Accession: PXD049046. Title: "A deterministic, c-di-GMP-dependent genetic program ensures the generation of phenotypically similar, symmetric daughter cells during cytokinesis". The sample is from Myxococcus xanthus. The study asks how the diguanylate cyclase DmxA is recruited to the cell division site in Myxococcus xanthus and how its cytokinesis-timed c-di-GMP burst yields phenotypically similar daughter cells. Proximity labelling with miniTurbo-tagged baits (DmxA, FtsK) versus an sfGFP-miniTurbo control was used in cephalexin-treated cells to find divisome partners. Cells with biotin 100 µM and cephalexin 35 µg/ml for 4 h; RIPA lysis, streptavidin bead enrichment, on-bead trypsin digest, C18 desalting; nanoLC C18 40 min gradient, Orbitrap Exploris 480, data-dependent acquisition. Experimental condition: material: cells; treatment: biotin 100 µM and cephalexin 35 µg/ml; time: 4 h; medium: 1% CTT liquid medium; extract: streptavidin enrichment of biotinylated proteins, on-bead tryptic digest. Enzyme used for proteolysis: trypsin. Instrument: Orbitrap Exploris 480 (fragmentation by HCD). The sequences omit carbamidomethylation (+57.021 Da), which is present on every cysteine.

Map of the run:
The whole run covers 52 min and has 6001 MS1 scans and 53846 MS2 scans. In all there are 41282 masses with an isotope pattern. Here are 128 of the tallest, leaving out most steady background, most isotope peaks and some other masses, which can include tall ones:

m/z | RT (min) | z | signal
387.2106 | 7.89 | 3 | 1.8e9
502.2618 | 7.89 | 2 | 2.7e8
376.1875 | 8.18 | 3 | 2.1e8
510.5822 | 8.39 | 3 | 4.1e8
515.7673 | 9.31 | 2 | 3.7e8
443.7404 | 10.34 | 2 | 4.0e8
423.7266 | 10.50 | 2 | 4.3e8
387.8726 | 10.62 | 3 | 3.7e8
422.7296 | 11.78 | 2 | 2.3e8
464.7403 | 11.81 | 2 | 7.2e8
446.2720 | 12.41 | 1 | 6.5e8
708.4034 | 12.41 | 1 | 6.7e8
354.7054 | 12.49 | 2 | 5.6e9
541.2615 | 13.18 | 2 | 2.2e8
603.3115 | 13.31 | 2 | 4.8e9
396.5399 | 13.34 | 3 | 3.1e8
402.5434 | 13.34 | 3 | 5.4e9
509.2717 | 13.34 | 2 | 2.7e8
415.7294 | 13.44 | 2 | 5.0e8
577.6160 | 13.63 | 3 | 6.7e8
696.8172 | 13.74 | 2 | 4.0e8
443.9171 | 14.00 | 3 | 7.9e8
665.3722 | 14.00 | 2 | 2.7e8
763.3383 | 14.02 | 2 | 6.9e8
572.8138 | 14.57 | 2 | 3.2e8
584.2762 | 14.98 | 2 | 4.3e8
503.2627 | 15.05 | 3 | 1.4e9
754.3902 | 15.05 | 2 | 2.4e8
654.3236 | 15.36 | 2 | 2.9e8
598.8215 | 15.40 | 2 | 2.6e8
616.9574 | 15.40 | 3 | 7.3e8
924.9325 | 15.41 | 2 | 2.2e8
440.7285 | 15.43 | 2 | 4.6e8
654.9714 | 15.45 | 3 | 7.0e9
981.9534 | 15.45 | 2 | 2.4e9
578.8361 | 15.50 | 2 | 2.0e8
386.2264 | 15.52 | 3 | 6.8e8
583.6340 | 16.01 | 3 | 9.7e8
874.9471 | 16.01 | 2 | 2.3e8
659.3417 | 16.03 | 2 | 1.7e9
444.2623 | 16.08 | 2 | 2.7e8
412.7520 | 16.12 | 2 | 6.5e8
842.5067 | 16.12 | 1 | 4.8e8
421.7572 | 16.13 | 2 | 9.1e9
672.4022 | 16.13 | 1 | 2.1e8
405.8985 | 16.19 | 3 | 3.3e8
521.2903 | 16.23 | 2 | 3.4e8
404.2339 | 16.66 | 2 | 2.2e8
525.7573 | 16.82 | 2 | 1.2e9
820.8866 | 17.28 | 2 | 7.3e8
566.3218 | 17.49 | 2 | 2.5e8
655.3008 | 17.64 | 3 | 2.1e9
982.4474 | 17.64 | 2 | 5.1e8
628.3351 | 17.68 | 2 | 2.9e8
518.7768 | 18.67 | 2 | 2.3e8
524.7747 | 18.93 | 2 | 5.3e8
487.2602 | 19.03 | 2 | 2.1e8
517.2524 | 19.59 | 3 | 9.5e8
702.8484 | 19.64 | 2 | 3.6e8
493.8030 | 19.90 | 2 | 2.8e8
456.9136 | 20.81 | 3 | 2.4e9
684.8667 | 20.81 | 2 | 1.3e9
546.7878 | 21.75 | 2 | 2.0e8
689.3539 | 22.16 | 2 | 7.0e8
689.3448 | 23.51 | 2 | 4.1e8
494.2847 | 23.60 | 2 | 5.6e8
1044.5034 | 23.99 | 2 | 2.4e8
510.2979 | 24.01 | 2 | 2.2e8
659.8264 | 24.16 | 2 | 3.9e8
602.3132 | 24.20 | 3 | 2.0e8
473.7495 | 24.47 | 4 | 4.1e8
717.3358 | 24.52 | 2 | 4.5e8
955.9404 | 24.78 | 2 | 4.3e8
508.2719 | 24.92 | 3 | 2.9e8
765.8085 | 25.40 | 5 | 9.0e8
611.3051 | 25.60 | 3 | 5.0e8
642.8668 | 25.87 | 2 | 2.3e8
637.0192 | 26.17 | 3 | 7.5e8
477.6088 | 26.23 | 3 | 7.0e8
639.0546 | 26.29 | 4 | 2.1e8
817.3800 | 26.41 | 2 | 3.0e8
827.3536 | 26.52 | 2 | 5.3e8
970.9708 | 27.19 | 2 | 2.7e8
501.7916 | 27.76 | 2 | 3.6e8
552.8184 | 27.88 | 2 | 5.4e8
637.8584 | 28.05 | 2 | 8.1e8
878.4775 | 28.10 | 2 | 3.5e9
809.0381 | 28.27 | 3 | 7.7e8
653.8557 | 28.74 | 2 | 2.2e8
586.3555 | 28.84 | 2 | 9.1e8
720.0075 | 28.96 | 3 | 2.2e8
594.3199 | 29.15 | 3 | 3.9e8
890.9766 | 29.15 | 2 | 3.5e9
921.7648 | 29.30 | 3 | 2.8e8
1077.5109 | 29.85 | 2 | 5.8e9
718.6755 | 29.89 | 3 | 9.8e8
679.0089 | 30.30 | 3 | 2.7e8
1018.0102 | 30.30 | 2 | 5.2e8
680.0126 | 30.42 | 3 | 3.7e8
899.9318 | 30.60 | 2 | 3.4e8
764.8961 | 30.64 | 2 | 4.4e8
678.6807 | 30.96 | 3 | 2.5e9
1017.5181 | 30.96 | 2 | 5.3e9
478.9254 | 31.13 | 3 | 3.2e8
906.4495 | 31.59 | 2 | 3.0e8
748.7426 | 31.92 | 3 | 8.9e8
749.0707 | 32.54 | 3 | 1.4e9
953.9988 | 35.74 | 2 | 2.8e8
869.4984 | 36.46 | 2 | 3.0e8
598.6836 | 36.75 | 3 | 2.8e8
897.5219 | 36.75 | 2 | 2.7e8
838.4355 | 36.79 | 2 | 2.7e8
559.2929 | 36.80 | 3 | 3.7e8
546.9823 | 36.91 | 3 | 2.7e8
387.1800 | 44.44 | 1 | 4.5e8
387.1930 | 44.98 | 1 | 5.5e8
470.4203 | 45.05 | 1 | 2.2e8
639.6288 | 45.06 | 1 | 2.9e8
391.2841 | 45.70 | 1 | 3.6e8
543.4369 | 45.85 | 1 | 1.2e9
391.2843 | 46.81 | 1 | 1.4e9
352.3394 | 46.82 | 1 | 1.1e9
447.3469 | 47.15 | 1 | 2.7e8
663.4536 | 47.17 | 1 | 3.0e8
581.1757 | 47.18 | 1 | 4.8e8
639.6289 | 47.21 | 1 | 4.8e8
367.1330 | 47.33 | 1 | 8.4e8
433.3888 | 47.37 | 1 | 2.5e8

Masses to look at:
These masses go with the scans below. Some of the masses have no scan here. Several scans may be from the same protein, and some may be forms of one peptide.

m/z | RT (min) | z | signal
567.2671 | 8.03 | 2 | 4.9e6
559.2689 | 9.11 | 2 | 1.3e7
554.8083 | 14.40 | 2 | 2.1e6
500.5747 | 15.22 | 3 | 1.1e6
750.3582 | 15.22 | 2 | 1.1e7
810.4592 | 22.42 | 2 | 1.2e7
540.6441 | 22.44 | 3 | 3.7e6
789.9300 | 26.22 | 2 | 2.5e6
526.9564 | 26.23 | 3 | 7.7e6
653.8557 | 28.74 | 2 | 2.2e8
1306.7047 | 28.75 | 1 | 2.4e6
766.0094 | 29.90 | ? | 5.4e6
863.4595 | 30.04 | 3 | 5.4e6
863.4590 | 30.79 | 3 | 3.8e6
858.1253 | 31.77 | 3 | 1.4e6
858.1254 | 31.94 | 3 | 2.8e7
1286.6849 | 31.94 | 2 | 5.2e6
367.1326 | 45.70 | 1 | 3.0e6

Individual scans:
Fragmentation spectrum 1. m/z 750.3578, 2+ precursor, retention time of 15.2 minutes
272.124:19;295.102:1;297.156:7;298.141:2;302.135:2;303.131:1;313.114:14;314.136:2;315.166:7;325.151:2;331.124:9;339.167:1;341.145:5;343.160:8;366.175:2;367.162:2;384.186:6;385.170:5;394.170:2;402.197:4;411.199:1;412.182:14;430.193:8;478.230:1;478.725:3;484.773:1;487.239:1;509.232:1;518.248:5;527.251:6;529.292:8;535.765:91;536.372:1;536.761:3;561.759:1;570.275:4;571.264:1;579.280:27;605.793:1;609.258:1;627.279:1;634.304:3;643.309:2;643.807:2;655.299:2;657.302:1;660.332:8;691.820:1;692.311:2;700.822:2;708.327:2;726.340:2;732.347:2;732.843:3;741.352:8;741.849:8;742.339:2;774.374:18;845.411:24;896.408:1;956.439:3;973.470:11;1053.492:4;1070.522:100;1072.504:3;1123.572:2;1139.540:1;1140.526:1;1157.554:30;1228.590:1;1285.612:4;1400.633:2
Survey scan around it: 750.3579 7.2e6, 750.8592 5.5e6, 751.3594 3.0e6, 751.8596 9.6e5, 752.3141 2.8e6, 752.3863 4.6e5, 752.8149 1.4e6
Fragment ions:
| m/z | ion |
|---|---|
| 272.124 | b3 |
| 297.156 | int(PQA) |
| 315.166 | a4 |
| 325.151 | b4-H2O |
| 331.124 | int(DGAS) |
| 343.160 | b4 |
| 384.186 | int(ASPQ) |
| 402.197 | a5 |
| 411.199 | int(PQAN) |
| 412.182 | b5-H2O |
| 430.193 | b5 |
| 478.725 | y6-NH3++ |
| 487.239 | y6++ |
| 509.232 | b6-H2O |
| 527.251 | b6 |
| 529.292 | y2 |
| 535.765 | y7++ |
| 570.275 | y8-H2O++ |
| 579.280 | y8++ |
| 605.793 | y9-H2O++ |
| 634.304 | y10-H2O++ |
| 643.309 | y10++ |
| 643.807 | y10++ iso1 |
| 655.299 | b7 |
| 660.332 | y3 |
| 691.820 | y11-H2O++ |
| 692.311 | y11-NH3++ |
| 700.822 | y11++ |
| 708.327 | b8-H2O |
| 726.340 | b8 |
| 741.352 | parent-H2O++ |
| 741.849 | parent-NH3++ |
| 774.374 | y4 |
| 845.411 | y5 |
| 896.408 | int(PQANMK(+226.08)) |
| 956.439 | y6-NH3 |
| 973.470 | y6 |
| 1053.492 | y7-NH3 |
| 1070.522 | y7 |
| 1139.540 | y8-H2O |
| 1140.526 | y8-NH3 |
| 1157.554 | y8 |
| 1228.590 | y9 |
| 1285.612 | y10 |
| 1400.633 | y11 |
Possible identities: {"VDGASPQANMK(+226.08)R": "90%"}
Source protein: MJ0042 family finger-like domain/tetratricopeptide repeat protein (MXAN_1942, Q1DAZ3)

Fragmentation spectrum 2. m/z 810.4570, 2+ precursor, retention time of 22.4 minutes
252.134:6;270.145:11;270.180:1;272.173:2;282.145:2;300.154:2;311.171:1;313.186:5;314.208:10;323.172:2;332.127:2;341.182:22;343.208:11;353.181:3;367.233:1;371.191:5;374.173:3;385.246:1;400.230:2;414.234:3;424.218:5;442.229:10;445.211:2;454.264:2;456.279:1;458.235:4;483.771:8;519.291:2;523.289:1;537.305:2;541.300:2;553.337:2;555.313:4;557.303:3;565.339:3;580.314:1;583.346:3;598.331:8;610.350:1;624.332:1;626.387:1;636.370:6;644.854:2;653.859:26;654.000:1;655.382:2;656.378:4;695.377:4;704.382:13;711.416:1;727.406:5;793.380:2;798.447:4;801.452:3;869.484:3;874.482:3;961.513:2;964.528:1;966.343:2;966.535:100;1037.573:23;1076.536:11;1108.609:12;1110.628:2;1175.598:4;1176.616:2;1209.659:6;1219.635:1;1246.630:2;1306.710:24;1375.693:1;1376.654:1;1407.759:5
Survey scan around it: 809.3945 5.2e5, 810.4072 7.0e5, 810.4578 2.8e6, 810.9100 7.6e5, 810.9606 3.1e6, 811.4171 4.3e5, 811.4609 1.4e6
Fragment ions:
| m/z | ion |
|---|---|
| 252.134 | int(PTA-H2O) |
| 270.145 | int(PTA) |
| 270.180 | int(AVV) |
| 272.173 | y2 |
| 282.145 | int(TPT-H2O) |
| 300.154 | int(TPT) |
| 311.171 | int(AAPA) |
| 313.186 | int(AAAV) |
| 314.208 | b3 |
| 341.182 | int(PTAA) |
| 343.208 | y3 |
| 371.191 | int(TPTA) |
| 458.235 | y4 |
| 483.771 | y10++ |
| 519.291 | y11++ |
| 557.303 | y5 |
| 565.339 | b6-H2O |
| 583.346 | b6 |
| 636.370 | b7-H2O |
| 644.854 | y14-H2O++ |
| 653.859 | y14++ |
| 656.378 | y6 |
| 695.377 | y15-H2O++ |
| 704.382 | y15++ |
| 727.406 | y7 |
| 798.447 | y8 |
| 801.452 | parent-H2O++ |
| 869.484 | y9 |
| 966.535 | y10 |
| 1037.573 | y11 |
| 1108.609 | y12 |
| 1209.659 | y13 |
| 1306.710 | y14 |
| 1407.759 | y15 |
Possible identities: {"LVTPTAAPAAAVVDAPR": "99%"}
Source protein: MJ0042 family finger-like domain/tetratricopeptide repeat protein (MXAN_1942, Q1DAZ3)

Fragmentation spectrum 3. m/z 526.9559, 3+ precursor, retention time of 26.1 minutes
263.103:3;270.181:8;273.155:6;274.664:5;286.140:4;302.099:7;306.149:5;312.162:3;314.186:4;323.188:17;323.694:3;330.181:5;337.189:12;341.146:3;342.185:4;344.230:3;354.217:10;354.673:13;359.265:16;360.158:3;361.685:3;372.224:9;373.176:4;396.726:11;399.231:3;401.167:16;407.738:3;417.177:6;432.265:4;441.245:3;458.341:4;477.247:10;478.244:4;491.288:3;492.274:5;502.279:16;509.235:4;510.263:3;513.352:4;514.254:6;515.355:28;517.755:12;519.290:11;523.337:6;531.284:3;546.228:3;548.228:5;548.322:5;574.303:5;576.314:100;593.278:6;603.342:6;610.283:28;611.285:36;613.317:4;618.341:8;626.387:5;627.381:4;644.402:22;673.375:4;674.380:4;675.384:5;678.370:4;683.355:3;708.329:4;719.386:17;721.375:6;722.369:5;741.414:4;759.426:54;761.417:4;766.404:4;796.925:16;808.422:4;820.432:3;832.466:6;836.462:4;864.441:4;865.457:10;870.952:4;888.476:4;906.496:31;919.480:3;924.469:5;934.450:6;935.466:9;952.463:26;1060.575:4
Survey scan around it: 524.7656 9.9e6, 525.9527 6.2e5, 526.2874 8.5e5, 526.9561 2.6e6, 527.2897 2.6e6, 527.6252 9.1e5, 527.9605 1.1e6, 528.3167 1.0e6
Fragment ions:
| m/z | ion |
|---|---|
| 263.103 | int(FD) |
| 270.181 | int(GVI) |
| 273.155 | b3 |
| 286.140 | int(EGV) |
| 302.099 | int(DEG) |
| 314.186 | y6-NH3++ |
| 337.189 | b7++ |
| 344.230 | a4 |
| 354.217 | b4-H2O |
| 359.265 | y3 |
| 360.158 | int(PFD) |
| 372.224 | b4 |
| 401.167 | int(DEGV) |
| 417.177 | int(GPFD) |
| 458.341 | y4 |
| 502.279 | y9++ |
| 515.355 | y5 |
| 519.290 | b5 |
| 548.322 | a6 |
| 576.314 | b6 |
| 626.387 | y6-H2O |
| 627.381 | y6-NH3 |
| 644.402 | y6 |
| 673.375 | b7 |
| 741.414 | y7-H2O |
| 759.426 | y7 |
| 820.432 | b8 |
| 888.476 | y8-H2O |
| 906.496 | y8 |
| 935.466 | b9 |
| 1060.575 | y10 |
Possible identities: {"SGKVFGPFDEGVIVK": "99%"}
Source protein: MJ0042 family finger-like domain/tetratricopeptide repeat protein (MXAN_1942, Q1DAZ3)

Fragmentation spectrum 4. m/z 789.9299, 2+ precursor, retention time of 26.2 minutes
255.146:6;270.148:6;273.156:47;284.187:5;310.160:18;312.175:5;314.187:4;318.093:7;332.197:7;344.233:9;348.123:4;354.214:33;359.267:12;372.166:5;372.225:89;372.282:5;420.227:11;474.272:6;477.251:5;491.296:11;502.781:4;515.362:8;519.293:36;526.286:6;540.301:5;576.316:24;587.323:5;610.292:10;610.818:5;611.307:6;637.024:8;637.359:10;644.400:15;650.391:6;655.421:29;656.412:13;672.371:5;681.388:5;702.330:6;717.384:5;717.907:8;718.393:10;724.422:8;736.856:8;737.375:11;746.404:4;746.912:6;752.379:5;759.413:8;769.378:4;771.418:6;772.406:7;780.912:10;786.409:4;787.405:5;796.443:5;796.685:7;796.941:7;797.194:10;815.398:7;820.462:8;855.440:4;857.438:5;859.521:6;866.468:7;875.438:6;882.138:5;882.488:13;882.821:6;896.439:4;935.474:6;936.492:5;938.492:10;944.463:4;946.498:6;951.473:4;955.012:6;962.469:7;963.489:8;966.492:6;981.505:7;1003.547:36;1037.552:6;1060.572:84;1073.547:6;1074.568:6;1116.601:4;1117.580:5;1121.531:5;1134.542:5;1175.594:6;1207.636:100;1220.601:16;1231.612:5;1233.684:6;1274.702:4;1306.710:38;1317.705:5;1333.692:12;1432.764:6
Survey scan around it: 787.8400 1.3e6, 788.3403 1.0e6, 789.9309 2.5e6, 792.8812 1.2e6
The same neutral mass as scan 3, at another charge and at about the same time. Shared peaks include scan 3's b4, b5, b6, b9, y3, y5, y6 and y10.
Fragment ions:
| m/z | ion |
|---|---|
| 255.146 | b3-H2O |
| 273.156 | b3 |
| 344.233 | a4 |
| 354.214 | b4-H2O |
| 359.267 | y3 |
| 372.225 | b4 |
| 491.296 | a5 |
| 515.362 | y5 |
| 519.293 | b5 |
| 576.316 | b6 |
| 644.400 | y6 |
| 717.907 | y13++ |
| 935.474 | b9 |
| 1003.547 | y9 |
| 1060.572 | y10 |
| 1121.531 | b11 |
| 1207.636 | y11 |
| 1220.601 | b12 |
| 1306.710 | y12 |
| 1333.692 | b13 |
| 1432.764 | b14 |
Possible identities: {"SGKVFGPFDEGVIVK": "99%"}
Source protein: MJ0042 family finger-like domain/tetratricopeptide repeat protein (MXAN_1942, Q1DAZ3)

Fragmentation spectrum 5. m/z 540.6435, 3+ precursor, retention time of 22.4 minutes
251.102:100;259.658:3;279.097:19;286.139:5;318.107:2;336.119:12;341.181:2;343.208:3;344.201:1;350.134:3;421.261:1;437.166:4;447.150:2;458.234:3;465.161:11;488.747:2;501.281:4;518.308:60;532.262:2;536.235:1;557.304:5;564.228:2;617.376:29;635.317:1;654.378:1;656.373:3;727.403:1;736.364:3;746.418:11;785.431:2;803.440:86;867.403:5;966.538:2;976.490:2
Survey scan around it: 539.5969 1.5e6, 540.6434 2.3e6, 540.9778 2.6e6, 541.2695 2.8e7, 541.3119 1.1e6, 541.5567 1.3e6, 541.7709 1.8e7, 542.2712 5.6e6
The same neutral mass as scan 2, at another charge and at about the same time. Shared peaks include that scan's y3, y4, y5, y6, y7 and y10.
Fragment ions:
| m/z | ion |
|---|---|
| 343.208 | y3 |
| 458.234 | y4 |
| 557.304 | y5 |
| 654.378 | b7 |
| 656.373 | y6 |
| 727.403 | y7 |
| 966.538 | y10 |
Possible identities: {"LVTPTAAPAAAVVDAPR": "90%"}
Source protein: MJ0042 family finger-like domain/tetratricopeptide repeat protein (MXAN_1942, Q1DAZ3)
Apparently also in the isolation window: DYGEVPFVR/2 at m/z 541.27, with b2 279.097, b3 336.119, b4 465.161, y4 518.308, b5 564.228, y5 617.376, y6 746.418, y7 803.440

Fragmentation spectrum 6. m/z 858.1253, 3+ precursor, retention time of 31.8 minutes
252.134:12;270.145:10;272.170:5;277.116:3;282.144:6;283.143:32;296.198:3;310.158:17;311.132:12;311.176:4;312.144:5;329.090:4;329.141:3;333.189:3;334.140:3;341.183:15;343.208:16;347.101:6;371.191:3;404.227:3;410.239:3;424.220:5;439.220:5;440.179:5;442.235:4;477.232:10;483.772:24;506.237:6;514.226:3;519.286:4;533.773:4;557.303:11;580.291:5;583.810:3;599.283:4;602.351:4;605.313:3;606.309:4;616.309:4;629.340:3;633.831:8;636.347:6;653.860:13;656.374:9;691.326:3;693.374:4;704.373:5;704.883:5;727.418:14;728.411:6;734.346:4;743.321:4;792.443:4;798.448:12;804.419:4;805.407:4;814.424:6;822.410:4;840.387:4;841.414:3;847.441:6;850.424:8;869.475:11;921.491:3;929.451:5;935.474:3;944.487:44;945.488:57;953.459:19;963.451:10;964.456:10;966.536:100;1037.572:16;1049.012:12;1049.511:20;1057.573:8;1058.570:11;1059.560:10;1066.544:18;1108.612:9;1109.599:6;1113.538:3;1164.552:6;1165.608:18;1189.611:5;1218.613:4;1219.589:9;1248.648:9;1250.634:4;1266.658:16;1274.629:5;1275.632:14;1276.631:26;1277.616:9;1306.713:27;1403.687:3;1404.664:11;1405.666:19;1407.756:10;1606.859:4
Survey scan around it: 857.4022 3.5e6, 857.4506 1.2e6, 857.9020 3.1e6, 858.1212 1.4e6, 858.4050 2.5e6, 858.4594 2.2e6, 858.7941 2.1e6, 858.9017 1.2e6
Compared with scan 5, the neutral mass is about 952.45 Da heavier. Recurring here: scan 5's y3, y5, y6, y7 and y10.
Fragment ions:
| m/z | ion |
|---|---|
| 252.134 | int(PTA-H2O) |
| 270.145 | int(PTA) |
| 272.170 | y2 |
| 341.183 | int(PTAA) |
| 343.208 | y3 |
| 371.191 | int(TPTA) |
| 410.239 | int(PAAAV) |
| 477.232 | b7++ |
| 483.772 | y10++ |
| 519.286 | y11++ |
| 533.773 | b8++ |
| 557.303 | y5 |
| 580.291 | int(GPAK(+226.08)) |
| 599.283 | b6 |
| 633.831 | b10++ |
| 653.860 | y14++ |
| 656.374 | y6 |
| 704.373 | y15++ |
| 727.418 | y7 |
| 798.448 | y8 |
| 869.475 | y9 |
| 953.459 | b7 |
| 966.536 | y10 |
| 1037.572 | y11 |
| 1049.511 | b8-NH3 |
| 1066.544 | b8 |
| 1108.612 | y12 |
| 1165.608 | b9 |
| 1248.648 | b10-H2O |
| 1266.658 | b10 |
| 1306.713 | y14 |
| 1407.756 | y15 |
Possible identities: {"LMEGPAK(+226.08)LVTPTAAPAAAVVDAPR": "90%"}
Source protein: MJ0042 family finger-like domain/tetratricopeptide repeat protein (MXAN_1942, Q1DAZ3)

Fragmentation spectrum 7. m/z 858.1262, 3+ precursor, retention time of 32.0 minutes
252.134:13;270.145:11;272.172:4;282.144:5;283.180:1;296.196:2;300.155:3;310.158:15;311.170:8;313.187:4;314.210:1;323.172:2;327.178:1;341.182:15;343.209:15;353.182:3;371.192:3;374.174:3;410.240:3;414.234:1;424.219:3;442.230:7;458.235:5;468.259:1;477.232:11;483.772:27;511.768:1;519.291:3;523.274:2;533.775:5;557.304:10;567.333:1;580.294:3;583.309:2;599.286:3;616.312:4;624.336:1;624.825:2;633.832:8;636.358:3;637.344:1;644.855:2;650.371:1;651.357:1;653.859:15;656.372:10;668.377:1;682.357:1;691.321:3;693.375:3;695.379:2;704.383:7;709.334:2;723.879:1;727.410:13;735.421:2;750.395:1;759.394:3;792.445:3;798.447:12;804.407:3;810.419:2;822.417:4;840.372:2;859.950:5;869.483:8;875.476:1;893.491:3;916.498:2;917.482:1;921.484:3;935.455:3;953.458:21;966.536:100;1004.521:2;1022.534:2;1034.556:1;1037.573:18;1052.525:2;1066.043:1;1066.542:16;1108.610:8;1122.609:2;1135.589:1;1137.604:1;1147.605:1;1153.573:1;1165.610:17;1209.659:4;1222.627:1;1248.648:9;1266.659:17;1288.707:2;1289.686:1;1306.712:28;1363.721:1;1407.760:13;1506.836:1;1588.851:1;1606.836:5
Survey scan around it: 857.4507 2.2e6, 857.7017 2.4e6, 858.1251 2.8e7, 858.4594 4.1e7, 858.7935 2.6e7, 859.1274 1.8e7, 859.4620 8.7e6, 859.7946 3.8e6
The same precursor as scan 6 and at about the same time. Shared peaks include that scan's y10++, y11, y11++, y12, y14, y14++, y15 and y15++.
Fragment ions:
| m/z | ion |
|---|---|
| 252.134 | int(PTA-H2O) |
| 270.145 | int(PTA) |
| 272.172 | y2 |
| 282.144 | int(TPT-H2O) |
| 296.196 | int(LVT-H2O) |
| 300.155 | int(TPT) |
| 311.170 | int(AAPA) |
| 313.187 | int(AAAV) |
| 314.210 | int(LVT) |
| 341.182 | int(PTAA) |
| 343.209 | y3 |
| 371.192 | int(TPTA) |
| 374.174 | b3 |
| 410.240 | int(PAAAV) |
| 458.235 | y4 |
| 477.232 | b7++ |
| 483.772 | y10++ |
| 519.291 | y11++ |
| 533.775 | b8++ |
| 557.304 | y5 |
| 567.333 | int(K(+226.08)LV) |
| 580.294 | int(GPAK(+226.08)) |
| 583.309 | b9++ |
| 599.286 | b6 |
| 624.825 | b10-H2O++ |
| 633.832 | b10++ |
| 636.358 | int(PAK(+226.08)L) |
| 644.855 | y14-H2O++ |
| 653.859 | y14++ |
| 656.372 | y6 |
| 668.377 | int(K(+226.08)LVT) |
| 682.357 | b11++ |
| 695.379 | y15-H2O++ |
| 704.383 | y15++ |
| 723.879 | b12-H2O++ |
| 727.410 | y7 |
| 735.421 | int(PAK(+226.08)LV) |
| 759.394 | b13-H2O++ |
| 798.447 | y8 |
| 869.483 | y9 |
| 935.455 | b7-H2O |
| 953.458 | b7 |
| 966.536 | y10 |
| 1037.573 | y11 |
| 1066.542 | b8 |
| 1108.610 | y12 |
| 1147.605 | b9-H2O |
| 1165.610 | b9 |
| 1209.659 | y13 |
| 1248.648 | b10-H2O |
| 1266.659 | b10 |
| 1288.707 | y14-H2O |
| 1289.686 | y14-NH3 |
| 1306.712 | y14 |
| 1363.721 | b11 |
| 1407.760 | y15 |
| 1506.836 | y16 |
| 1606.836 | b14 |
Possible identities: {"LMEGPAK(+226.08)LVTPTAAPAAAVVDAPR": "90%"}
Source protein: MJ0042 family finger-like domain/tetratricopeptide repeat protein (MXAN_1942, Q1DAZ3)

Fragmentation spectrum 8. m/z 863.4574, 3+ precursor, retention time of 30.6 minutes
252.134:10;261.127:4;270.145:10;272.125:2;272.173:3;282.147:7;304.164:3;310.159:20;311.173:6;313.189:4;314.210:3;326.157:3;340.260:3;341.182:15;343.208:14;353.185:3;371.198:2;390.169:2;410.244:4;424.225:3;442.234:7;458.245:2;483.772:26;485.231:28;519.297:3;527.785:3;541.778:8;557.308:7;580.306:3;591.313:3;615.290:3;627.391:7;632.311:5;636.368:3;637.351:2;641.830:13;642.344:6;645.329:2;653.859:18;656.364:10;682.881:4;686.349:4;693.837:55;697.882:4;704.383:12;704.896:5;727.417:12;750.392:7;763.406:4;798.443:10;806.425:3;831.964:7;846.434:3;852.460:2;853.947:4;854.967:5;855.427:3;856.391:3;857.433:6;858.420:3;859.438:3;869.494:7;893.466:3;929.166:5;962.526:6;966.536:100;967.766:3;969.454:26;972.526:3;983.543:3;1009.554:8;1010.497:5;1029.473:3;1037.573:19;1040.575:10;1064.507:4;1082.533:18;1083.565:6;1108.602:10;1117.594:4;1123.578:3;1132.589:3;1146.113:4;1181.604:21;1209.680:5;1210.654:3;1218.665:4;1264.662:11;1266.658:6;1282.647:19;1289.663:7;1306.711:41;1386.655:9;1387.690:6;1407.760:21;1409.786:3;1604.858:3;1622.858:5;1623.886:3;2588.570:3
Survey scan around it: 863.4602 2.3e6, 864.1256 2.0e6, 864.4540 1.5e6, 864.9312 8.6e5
Relative to scan 7, this peptide measures about 15.99 Da heavier. Shared peaks include scan 7's y11, y11++, y12, y13, y14, y14++, y15 and y15++. Shifted by that mass, divided by the ion's charge: that scan's b3 to 390.169, b6 to 615.290, b7 to 969.454, b7++ to 485.231, b8 to 1082.533.
Fragment ions:
| m/z | ion |
|---|---|
| 261.127 | b2 |
| 270.145 | y5-H2O++ |
| 272.173 | y2 |
| 311.173 | int(AAPA) |
| 313.189 | int(AAAV) |
| 314.210 | int(LVT) |
| 341.182 | int(PTAA) |
| 343.208 | y3 |
| 390.169 | b3 |
| 483.772 | y10++ |
| 485.231 | b7++ |
| 519.297 | y11++ |
| 541.778 | b8++ |
| 557.308 | y5 |
| 591.313 | b9++ |
| 615.290 | b6 |
| 641.830 | b10++ |
| 653.859 | y14++ |
| 656.364 | y6 |
| 704.383 | y15++ |
| 727.417 | y7 |
| 798.443 | y8 |
| 852.460 | y9-NH3 |
| 869.494 | y9 |
| 966.536 | y10 |
| 969.454 | b7 |
| 1037.573 | y11 |
| 1064.507 | b8-H2O |
| 1082.533 | b8 |
| 1108.602 | y12 |
| 1123.578 | b21++ |
| 1181.604 | b9 |
| 1209.680 | y13 |
| 1264.662 | b10-H2O |
| 1282.647 | b10 |
| 1289.663 | y14-NH3 |
| 1306.711 | y14 |
| 1407.760 | y15 |
| 1622.858 | b14 |
Possible identities: {"LM(+15.99)EGPAK(+226.08)LVTPTAAPAAAVVDAPR": "90%"}
Source protein: MJ0042 family finger-like domain/tetratricopeptide repeat protein (MXAN_1942, Q1DAZ3)

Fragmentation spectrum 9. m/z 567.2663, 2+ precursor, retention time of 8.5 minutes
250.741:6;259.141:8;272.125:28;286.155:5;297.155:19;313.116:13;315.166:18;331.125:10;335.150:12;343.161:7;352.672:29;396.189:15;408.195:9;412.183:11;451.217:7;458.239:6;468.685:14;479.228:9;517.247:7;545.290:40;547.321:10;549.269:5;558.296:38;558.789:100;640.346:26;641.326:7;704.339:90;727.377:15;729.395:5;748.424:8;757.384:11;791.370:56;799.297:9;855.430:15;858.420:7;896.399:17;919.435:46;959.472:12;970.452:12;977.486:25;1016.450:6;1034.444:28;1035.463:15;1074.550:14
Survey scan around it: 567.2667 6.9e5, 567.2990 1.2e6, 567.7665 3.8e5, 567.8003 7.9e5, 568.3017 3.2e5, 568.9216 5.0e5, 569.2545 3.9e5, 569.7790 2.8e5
Compared with scan 1, this peptide measures about 366.18 Da lighter. Recurring here: scan 1's b3 and b4. Shifted by that mass, divided by the ion's charge: scan 1's y4 to 408.195 (y3 here), y5 to 479.228 (y4 here), y7 to 704.339 (y6 here), y7++ to 352.672 (y6++ here), y8 to 791.370 (y7 here).
Fragment ions:
| m/z | ion |
|---|---|
| 272.125 | b3 |
| 297.155 | int(PQA) |
| 315.166 | a4 |
| 331.125 | int(DGAS) |
| 343.161 | b4 |
| 352.672 | y6++ |
| 396.189 | y7++ |
| 408.195 | y3 |
| 412.183 | b5-H2O |
| 451.217 | y9-H2O++ |
| 479.228 | y4 |
| 704.339 | y6 |
| 727.377 | y7-CH4SO |
| 791.370 | y7 |
| 855.430 | y9-CH4SO |
| 919.435 | y9 |
| 970.452 | y10-CH4SO |
| 1016.450 | y10-H2O |
| 1034.444 | y10 |
Possible identities: {"VDGASPQANM(+15.99)K": "99%"}
Source protein: MJ0042 family finger-like domain/tetratricopeptide repeat protein (MXAN_1942, Q1DAZ3)
Apparently also in the isolation window: RTAEEAVTTR/2 at m/z 567.30, with b4 458.239, y5 547.321, b7 757.384, b9 959.472, y9 977.486

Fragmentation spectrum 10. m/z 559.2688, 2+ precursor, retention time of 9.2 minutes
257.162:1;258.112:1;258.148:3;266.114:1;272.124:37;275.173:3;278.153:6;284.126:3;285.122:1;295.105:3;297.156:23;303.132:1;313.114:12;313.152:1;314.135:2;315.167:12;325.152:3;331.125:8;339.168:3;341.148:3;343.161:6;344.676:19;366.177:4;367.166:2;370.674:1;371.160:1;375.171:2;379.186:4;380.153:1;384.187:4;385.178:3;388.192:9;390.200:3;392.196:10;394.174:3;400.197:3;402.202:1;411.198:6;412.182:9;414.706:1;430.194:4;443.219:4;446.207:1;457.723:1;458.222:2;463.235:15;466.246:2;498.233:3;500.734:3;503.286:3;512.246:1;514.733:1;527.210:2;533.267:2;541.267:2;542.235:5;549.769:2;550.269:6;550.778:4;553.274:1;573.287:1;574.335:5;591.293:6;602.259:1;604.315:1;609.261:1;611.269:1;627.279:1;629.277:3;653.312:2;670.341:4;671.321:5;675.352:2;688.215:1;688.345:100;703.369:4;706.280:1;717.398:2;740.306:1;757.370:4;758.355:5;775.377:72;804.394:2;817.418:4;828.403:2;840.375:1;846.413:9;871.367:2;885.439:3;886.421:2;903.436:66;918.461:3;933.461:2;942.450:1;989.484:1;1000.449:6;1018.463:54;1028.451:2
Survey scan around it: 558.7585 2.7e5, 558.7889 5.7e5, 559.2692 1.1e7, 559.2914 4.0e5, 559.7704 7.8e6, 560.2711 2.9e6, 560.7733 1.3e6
Against scan 9, the neutral mass is about 15.99 Da lighter. Shared peaks include that scan's b3 and b4. Moved by the same mass, divided by the ion's charge: that scan's y3 to 392.196, y4 to 463.235, y6 to 688.345, y6++ to 344.676, y7 to 775.377.
Fragment ions:
| m/z | ion |
|---|---|
| 272.124 | b3 |
| 278.153 | y2 |
| 297.156 | int(PQA) |
| 313.152 | int(SPQ) |
| 315.167 | a4 |
| 325.152 | b4-H2O |
| 331.125 | int(DGAS) |
| 343.161 | b4 |
| 344.676 | y6++ |
| 375.171 | y3-NH3 |
| 379.186 | y7-H2O++ |
| 384.187 | int(ASPQ) |
| 388.192 | y7++ |
| 392.196 | y3 |
| 411.198 | int(PQAN) |
| 412.182 | b5-H2O |
| 414.706 | y8-H2O++ |
| 430.194 | b5 |
| 443.219 | y9-H2O++ |
| 446.207 | y4-NH3 |
| 463.235 | y4 |
| 500.734 | y10-H2O++ |
| 542.235 | int(PQANM) |
| 550.269 | parent-H2O++ |
| 591.293 | y5 |
| 671.321 | y6-NH3 |
| 688.345 | y6 |
| 757.370 | y7-H2O |
| 758.355 | y7-NH3 |
| 775.377 | y7 |
| 828.403 | y8-H2O |
| 846.413 | y8 |
| 903.436 | y9 |
| 1000.449 | y10-H2O |
| 1018.463 | y10 |
Possible identities: {"VDGASPQANMK": "99%"}
Source protein: MJ0042 family finger-like domain/tetratricopeptide repeat protein (MXAN_1942, Q1DAZ3)

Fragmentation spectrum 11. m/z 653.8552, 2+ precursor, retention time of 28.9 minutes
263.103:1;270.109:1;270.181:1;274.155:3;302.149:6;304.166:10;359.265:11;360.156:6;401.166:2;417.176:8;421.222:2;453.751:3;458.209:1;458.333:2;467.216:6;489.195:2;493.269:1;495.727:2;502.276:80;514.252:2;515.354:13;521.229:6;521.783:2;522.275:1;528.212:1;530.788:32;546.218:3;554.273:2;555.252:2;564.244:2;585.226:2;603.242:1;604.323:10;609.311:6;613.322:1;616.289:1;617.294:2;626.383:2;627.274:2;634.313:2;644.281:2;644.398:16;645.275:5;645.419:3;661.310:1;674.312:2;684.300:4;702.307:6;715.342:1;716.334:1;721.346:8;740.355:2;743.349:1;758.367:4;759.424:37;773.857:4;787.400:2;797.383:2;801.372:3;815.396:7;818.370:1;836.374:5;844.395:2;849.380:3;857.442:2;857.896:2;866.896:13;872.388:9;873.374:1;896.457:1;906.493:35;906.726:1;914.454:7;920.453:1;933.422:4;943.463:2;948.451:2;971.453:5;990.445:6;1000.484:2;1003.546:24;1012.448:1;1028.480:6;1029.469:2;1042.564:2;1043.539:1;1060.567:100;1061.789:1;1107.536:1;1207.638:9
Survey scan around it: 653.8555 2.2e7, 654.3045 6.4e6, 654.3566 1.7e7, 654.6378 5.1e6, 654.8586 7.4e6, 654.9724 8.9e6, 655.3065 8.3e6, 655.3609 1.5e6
Compared with scan 4, this peptide measures about 272.15 Da lighter. The peaks in common include scan 4's y3, y5, y6, y9, y10 and y11. Shifted by that mass: scan 4's b6 to 304.166 (b3 here), b11 to 849.380 (b8 here), b12 to 948.451 (b9 here).
Fragment ions:
| m/z | ion |
|---|---|
| 263.103 | int(FD) |
| 270.181 | int(GVI) |
| 302.149 | int(FGP) |
| 304.166 | b3 |
| 359.265 | y3 |
| 360.156 | int(PFD) |
| 401.166 | int(DEGV) |
| 417.176 | int(GPFD) |
| 453.751 | y8++ |
| 458.333 | y4 |
| 489.195 | int(PFDE) |
| 493.269 | y9-H2O++ |
| 502.276 | y9++ |
| 515.354 | y5 |
| 521.783 | y10-H2O++ |
| 522.275 | y10-NH3++ |
| 530.788 | y10++ |
| 546.218 | int(PFDEG) |
| 604.323 | y11++ |
| 626.383 | y6-H2O |
| 644.398 | y6 |
| 759.424 | y7 |
| 849.380 | b8 |
| 906.493 | y8 |
| 920.453 | a9 |
| 948.451 | b9 |
| 1003.546 | y9 |
| 1042.564 | y10-H2O |
| 1060.567 | y10 |
| 1207.638 | y11 |
Possible identities: {"VFGPFDEGVIVK": "99%"}
Source protein: MJ0042 family finger-like domain/tetratricopeptide repeat protein (MXAN_1942, Q1DAZ3)
Apparently also in the isolation window: DLWDRGEVGPDSLCWR/3 at m/z 654.30, with y3 521.229, y4 634.313, y5 721.346, b6 743.349, y6 836.374, b7 872.388, y7 933.422, b8 971.453, y8 990.445, b9 1028.480

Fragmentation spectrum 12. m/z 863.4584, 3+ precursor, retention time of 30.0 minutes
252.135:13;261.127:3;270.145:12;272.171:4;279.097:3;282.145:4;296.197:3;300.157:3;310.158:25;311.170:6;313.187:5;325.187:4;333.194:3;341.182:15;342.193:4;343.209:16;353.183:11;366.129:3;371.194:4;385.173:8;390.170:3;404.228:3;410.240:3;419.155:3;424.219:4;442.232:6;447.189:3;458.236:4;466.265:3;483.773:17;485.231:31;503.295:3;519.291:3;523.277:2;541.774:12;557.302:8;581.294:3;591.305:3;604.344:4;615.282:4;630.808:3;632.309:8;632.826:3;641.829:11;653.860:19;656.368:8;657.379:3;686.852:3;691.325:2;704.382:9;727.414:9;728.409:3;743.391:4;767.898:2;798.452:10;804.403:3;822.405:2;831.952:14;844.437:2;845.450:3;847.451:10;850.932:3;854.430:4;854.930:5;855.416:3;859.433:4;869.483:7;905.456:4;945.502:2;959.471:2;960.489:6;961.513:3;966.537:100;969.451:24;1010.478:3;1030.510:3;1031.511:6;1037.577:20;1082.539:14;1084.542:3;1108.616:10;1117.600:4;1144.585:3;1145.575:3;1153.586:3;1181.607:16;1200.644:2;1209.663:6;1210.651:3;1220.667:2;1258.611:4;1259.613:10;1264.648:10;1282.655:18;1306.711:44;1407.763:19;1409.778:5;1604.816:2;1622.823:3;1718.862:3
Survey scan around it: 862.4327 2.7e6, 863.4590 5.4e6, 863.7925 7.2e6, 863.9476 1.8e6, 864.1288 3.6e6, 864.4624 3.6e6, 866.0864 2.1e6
Same precursor as scan 8. Shared peaks include that scan's y11, y11++, y12, y13, y14, y14++, y15 and y15++.
Fragment ions:
| m/z | ion |
|---|---|
| 252.135 | int(PTA-H2O) |
| 261.127 | b2 |
| 270.145 | int(PTA) |
| 272.171 | y2 |
| 282.145 | int(TPT-H2O) |
| 300.157 | int(TPT) |
| 311.170 | int(AAPA) |
| 313.187 | int(AAAV) |
| 341.182 | int(PTAA) |
| 343.209 | y3 |
| 371.194 | int(TPTA) |
| 390.170 | b3 |
| 410.240 | int(PAAAV) |
| 447.189 | b4 |
| 458.236 | y4 |
| 483.773 | y10++ |
| 485.231 | b7++ |
| 519.291 | y11++ |
| 541.774 | b8++ |
| 557.302 | y5 |
| 591.305 | b9++ |
| 615.282 | b6 |
| 632.826 | b10-H2O++ |
| 641.829 | b10++ |
| 653.860 | y14++ |
| 656.368 | y6 |
| 704.382 | y15++ |
| 727.414 | y7 |
| 798.452 | y8 |
| 869.483 | y9 |
| 905.456 | b7-CH4SO |
| 966.537 | y10 |
| 969.451 | b7 |
| 1037.577 | y11 |
| 1082.539 | b8 |
| 1108.616 | y12 |
| 1181.607 | b9 |
| 1209.663 | y13 |
| 1264.648 | b10-H2O |
| 1282.655 | b10 |
| 1306.711 | y14 |
| 1407.763 | y15 |
| 1604.816 | b14-H2O |
| 1622.823 | b14 |
Possible identities: {"LM(+15.99)EGPAK(+226.08)LVTPTAAPAAAVVDAPR": "90%"}
Source protein: MJ0042 family finger-like domain/tetratricopeptide repeat protein (MXAN_1942, Q1DAZ3)

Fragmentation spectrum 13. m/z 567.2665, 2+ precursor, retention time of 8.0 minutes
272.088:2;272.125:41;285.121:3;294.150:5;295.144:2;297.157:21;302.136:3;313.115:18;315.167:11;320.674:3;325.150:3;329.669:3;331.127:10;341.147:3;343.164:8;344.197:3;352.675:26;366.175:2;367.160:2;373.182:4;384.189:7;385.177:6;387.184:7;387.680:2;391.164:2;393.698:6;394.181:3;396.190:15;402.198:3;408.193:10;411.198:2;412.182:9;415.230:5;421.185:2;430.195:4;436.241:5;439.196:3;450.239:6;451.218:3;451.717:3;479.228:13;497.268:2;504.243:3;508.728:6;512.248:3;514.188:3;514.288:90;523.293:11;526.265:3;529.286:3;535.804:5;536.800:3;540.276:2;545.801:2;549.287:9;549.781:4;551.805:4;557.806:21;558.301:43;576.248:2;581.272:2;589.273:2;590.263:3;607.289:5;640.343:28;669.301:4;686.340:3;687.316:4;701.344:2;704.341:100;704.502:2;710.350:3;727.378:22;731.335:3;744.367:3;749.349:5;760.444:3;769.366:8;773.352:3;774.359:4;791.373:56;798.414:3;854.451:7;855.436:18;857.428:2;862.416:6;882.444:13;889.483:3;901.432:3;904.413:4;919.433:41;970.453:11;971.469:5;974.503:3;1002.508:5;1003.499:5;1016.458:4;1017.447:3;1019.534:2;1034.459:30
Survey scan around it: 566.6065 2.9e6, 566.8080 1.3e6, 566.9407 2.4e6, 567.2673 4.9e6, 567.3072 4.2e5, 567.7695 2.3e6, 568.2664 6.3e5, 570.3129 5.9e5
The same precursor as scan 9 and at about the same time. The peaks in common include scan 9's y3, y4, y6, y6++, y7, y7++, y9 and y10.
Fragment ions:
| m/z | ion |
|---|---|
| 272.125 | b3 |
| 294.150 | y2 |
| 297.157 | int(PQA) |
| 315.167 | a4 |
| 320.674 | y6-CH4SO++ |
| 325.150 | b4-H2O |
| 331.127 | int(DGAS) |
| 343.164 | b4 |
| 344.197 | y3-CH4SO |
| 352.675 | y6++ |
| 384.189 | int(ASPQ) |
| 387.184 | y7-H2O++ |
| 387.680 | y7-NH3++ |
| 391.164 | y3-NH3 |
| 396.190 | y7++ |
| 402.198 | a5 |
| 408.193 | y3 |
| 411.198 | int(PQAN) |
| 412.182 | b5-H2O |
| 415.230 | y4-CH4SO |
| 430.195 | b5 |
| 451.218 | y9-H2O++ |
| 451.717 | y9-H2O++ iso1 |
| 479.228 | y4 |
| 508.728 | y10-H2O++ |
| 590.263 | y5-NH3 |
| 607.289 | y5 |
| 640.343 | y6-CH4SO |
| 687.316 | y6-NH3 |
| 704.341 | y6 |
| 727.378 | y7-CH4SO |
| 791.373 | y7 |
| 798.414 | y8-CH4SO |
| 855.436 | y9-CH4SO |
| 862.416 | y8 |
| 919.433 | y9 |
| 1016.458 | y10-H2O |
| 1034.459 | y10 |
Possible identities: {"VDGASPQANM(+15.99)K": "99%"}
Source protein: MJ0042 family finger-like domain/tetratricopeptide repeat protein (MXAN_1942, Q1DAZ3)

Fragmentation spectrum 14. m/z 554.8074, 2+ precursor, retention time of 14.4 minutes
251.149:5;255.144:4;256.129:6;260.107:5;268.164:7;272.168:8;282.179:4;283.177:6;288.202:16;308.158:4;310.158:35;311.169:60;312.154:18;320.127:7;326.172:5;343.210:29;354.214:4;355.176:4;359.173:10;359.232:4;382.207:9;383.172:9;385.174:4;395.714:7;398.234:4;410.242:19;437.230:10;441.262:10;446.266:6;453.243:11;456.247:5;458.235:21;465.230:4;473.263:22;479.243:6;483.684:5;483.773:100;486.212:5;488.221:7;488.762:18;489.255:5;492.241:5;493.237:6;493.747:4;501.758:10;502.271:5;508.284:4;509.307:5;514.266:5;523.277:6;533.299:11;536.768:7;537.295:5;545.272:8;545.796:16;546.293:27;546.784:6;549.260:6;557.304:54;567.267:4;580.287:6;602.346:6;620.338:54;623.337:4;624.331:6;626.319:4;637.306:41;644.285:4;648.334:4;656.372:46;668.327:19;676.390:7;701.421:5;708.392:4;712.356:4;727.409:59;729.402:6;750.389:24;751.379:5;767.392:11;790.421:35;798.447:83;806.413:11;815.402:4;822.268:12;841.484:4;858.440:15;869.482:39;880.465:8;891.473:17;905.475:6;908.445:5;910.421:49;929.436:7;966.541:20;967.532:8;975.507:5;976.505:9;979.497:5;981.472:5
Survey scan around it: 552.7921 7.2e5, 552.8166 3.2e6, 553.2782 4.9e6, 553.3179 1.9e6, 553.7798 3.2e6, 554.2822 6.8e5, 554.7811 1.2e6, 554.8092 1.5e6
Relative to scan 2, this peptide measures about 511.30 Da lighter. Recurring here: that scan's y4, y5, y6, y7, y8, y9, y10 and y10++.
Fragment ions:
| m/z | ion |
|---|---|
| 255.144 | y2-NH3 |
| 272.168 | y2 |
| 283.177 | a4 |
| 311.169 | b4 |
| 343.210 | y3 |
| 354.214 | a5 |
| 382.207 | b5 |
| 410.242 | int(PAAAV) |
| 453.243 | b6 |
| 458.235 | y4 |
| 483.773 | y10++ |
| 509.307 | int(PAAAVV) |
| 545.796 | parent-H2O++ |
| 546.293 | parent-NH3++ |
| 557.304 | y5 |
| 656.372 | y6 |
| 727.409 | y7 |
| 798.447 | y8 |
| 869.482 | y9 |
| 966.541 | y10 |
Possible identities: {"AAPAAAVVDAPR": "99%"}
Source protein: MJ0042 family finger-like domain/tetratricopeptide repeat protein (MXAN_1942, Q1DAZ3)

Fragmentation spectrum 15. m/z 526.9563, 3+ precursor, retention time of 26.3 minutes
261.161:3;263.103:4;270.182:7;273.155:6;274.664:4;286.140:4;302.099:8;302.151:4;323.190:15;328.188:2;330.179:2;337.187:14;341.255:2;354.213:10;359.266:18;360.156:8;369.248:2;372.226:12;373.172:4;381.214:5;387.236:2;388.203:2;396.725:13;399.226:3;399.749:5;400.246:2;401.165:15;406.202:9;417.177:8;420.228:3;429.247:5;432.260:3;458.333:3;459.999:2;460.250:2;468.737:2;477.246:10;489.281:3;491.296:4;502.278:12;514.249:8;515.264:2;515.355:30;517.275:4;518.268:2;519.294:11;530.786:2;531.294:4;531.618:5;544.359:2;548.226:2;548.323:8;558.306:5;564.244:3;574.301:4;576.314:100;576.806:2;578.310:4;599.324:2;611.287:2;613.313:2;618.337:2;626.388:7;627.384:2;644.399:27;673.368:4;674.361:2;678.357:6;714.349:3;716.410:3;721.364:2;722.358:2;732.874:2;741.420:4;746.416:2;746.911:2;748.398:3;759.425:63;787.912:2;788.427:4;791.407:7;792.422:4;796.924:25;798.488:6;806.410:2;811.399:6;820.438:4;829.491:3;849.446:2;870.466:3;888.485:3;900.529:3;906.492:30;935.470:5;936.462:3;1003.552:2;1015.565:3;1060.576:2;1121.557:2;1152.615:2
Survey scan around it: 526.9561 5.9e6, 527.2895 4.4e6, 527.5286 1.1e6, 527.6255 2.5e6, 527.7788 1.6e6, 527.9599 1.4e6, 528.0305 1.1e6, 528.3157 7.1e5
Same precursor as scan 3 and at about the same time. The peaks in common include scan 3's y3, y4, y5, y6, y7, y8, y9++ and y10.
Fragment ions:
| m/z | ion |
|---|---|
| 263.103 | int(FD) |
| 270.182 | int(GVI) |
| 273.155 | b3 |
| 286.140 | int(EGV) |
| 302.099 | int(DEG) |
| 302.151 | int(FGP) |
| 328.188 | b7-H2O++ |
| 337.187 | b7++ |
| 341.255 | y3-H2O |
| 354.213 | b4-H2O |
| 359.266 | y3 |
| 360.156 | int(PFD) |
| 369.248 | int(GVIV) |
| 372.226 | b4 |
| 399.226 | int(EGVI) |
| 401.165 | int(DEGV) |
| 417.177 | int(GPFD) |
| 432.260 | int(GKVF) |
| 458.333 | y4 |
| 491.296 | a5 |
| 502.278 | y9++ |
| 515.355 | y5 |
| 519.294 | b5 |
| 530.786 | y10++ |
| 548.323 | a6 |
| 558.306 | b6-H2O |
| 576.314 | b6 |
| 626.388 | y6-H2O |
| 644.399 | y6 |
| 673.368 | b7 |
| 741.420 | y7-H2O |
| 746.416 | y14++ |
| 746.911 | y14++ iso1 |
| 759.425 | y7 |
| 820.438 | b8 |
| 888.485 | y8-H2O |
| 906.492 | y8 |
| 935.470 | b9 |
| 1003.552 | y9 |
| 1060.576 | y10 |
Possible identities: {"SGKVFGPFDEGVIVK": "99%"}
Source protein: MJ0042 family finger-like domain/tetratricopeptide repeat protein (MXAN_1942, Q1DAZ3)
Apparently also in the isolation window: VGGGPFPTELHDAIGDQLRK/4 at m/z 527.53, with b6 515.264, y4 544.359, y6 716.410, y7 829.491, y8 900.529, y10 1152.615

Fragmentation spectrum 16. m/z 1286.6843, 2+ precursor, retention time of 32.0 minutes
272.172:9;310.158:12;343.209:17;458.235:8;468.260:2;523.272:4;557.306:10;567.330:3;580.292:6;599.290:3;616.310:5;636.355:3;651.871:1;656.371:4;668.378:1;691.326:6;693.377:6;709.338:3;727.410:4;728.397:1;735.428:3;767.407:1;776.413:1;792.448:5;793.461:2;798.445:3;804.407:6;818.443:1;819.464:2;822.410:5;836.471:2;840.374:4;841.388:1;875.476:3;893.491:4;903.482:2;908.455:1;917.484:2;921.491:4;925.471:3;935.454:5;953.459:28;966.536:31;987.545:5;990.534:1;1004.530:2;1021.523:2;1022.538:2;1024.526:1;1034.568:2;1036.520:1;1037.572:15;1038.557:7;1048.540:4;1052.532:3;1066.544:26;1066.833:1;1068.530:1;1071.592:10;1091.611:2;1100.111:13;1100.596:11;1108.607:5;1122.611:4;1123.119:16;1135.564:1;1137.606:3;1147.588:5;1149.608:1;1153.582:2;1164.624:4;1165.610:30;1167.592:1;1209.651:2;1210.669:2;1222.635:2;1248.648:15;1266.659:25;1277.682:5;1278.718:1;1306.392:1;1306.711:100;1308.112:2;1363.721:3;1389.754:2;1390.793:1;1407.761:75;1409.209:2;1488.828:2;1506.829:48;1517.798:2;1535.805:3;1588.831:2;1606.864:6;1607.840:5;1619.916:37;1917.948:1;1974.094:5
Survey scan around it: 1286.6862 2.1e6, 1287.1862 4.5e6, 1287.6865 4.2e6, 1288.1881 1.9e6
The same neutral mass as scan 6, in a different charge state and at about the same time. Shared peaks include that scan's y6, y7, y8, y10, y11, y12, y14 and y15.
Fragment ions:
| m/z | ion |
|---|---|
| 272.172 | y2 |
| 343.209 | y3 |
| 458.235 | y4 |
| 523.272 | int(PAK(+226.08)) |
| 557.306 | y5 |
| 567.330 | int(K(+226.08)LV) |
| 580.292 | int(GPAK(+226.08)) |
| 599.290 | b6 |
| 636.355 | int(PAK(+226.08)L) |
| 656.371 | y6 |
| 668.378 | int(K(+226.08)LVT) |
| 727.410 | y7 |
| 735.428 | int(PAK(+226.08)LV) |
| 798.445 | y8 |
| 836.471 | int(PAK(+226.08)LVT) |
| 935.454 | b7-H2O |
| 953.459 | b7 |
| 966.536 | y10 |
| 987.545 | y18++ |
| 1037.572 | y11 |
| 1048.540 | b8-H2O |
| 1066.544 | b8 |
| 1071.592 | y20++ |
| 1100.111 | y21++ |
| 1108.607 | y12 |
| 1147.588 | b9-H2O |
| 1164.624 | y22++ |
| 1165.610 | b9 |
| 1209.651 | y13 |
| 1248.648 | b10-H2O |
| 1266.659 | b10 |
| 1277.682 | parent-H2O++ |
| 1306.711 | y14 |
| 1363.721 | b11 |
| 1389.754 | y15-H2O |
| 1407.761 | y15 |
| 1488.828 | y16-H2O |
| 1506.829 | y16 |
| 1517.798 | b13-H2O |
| 1535.805 | b13 |
| 1588.831 | b14-H2O |
| 1619.916 | y17 |
| 1974.094 | y18 |
Possible identities: {"LMEGPAK(+226.08)LVTPTAAPAAAVVDAPR": "90%"}
Source protein: MJ0042 family finger-like domain/tetratricopeptide repeat protein (MXAN_1942, Q1DAZ3)

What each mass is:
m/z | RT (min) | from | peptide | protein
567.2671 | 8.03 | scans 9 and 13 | VDGASPQANM(+15.99)K | MJ0042 family finger-like domain/tetratricopeptide repeat protein (Q1DAZ3)
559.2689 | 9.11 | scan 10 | VDGASPQANMK | MJ0042 family finger-like domain/tetratricopeptide repeat protein (Q1DAZ3)
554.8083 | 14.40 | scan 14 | AAPAAAVVDAPR | MJ0042 family finger-like domain/tetratricopeptide repeat protein (Q1DAZ3)
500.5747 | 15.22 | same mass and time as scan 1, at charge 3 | VDGASPQANMK(+226.08)R | MJ0042 family finger-like domain/tetratricopeptide repeat protein (Q1DAZ3)
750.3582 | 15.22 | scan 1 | VDGASPQANMK(+226.08)R | MJ0042 family finger-like domain/tetratricopeptide repeat protein (Q1DAZ3)
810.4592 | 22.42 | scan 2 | LVTPTAAPAAAVVDAPR | MJ0042 family finger-like domain/tetratricopeptide repeat protein (Q1DAZ3)
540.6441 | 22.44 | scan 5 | LVTPTAAPAAAVVDAPR | MJ0042 family finger-like domain/tetratricopeptide repeat protein (Q1DAZ3)
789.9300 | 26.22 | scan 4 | SGKVFGPFDEGVIVK | MJ0042 family finger-like domain/tetratricopeptide repeat protein (Q1DAZ3)
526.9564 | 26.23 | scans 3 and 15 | SGKVFGPFDEGVIVK | MJ0042 family finger-like domain/tetratricopeptide repeat protein (Q1DAZ3)
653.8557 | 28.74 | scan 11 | VFGPFDEGVIVK | MJ0042 family finger-like domain/tetratricopeptide repeat protein (Q1DAZ3)
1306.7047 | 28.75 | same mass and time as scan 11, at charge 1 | VFGPFDEGVIVK | MJ0042 family finger-like domain/tetratricopeptide repeat protein (Q1DAZ3)
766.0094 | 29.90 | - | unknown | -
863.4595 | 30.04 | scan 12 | LM(+15.99)EGPAK(+226.08)LVTPTAAPAAAVVDAPR | MJ0042 family finger-like domain/tetratricopeptide repeat protein (Q1DAZ3)
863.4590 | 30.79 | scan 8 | LM(+15.99)EGPAK(+226.08)LVTPTAAPAAAVVDAPR | MJ0042 family finger-like domain/tetratricopeptide repeat protein (Q1DAZ3)
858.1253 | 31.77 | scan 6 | LMEGPAK(+226.08)LVTPTAAPAAAVVDAPR | MJ0042 family finger-like domain/tetratricopeptide repeat protein (Q1DAZ3)
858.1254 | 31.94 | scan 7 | LMEGPAK(+226.08)LVTPTAAPAAAVVDAPR | MJ0042 family finger-like domain/tetratricopeptide repeat protein (Q1DAZ3)
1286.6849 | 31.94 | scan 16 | LMEGPAK(+226.08)LVTPTAAPAAAVVDAPR | MJ0042 family finger-like domain/tetratricopeptide repeat protein (Q1DAZ3)
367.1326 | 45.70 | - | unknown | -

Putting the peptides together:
- Scans 1, 2, 3, 4, 5, 6, 7, 8, 9, 10, 11, 12, 13, 14, 15 and 16: 7 peptides of MJ0042 family finger-like domain/tetratricopeptide repeat protein (MXAN_1942, Q1DAZ3). These scans cover residues 721-735 and 771-806 of its 1628 residues.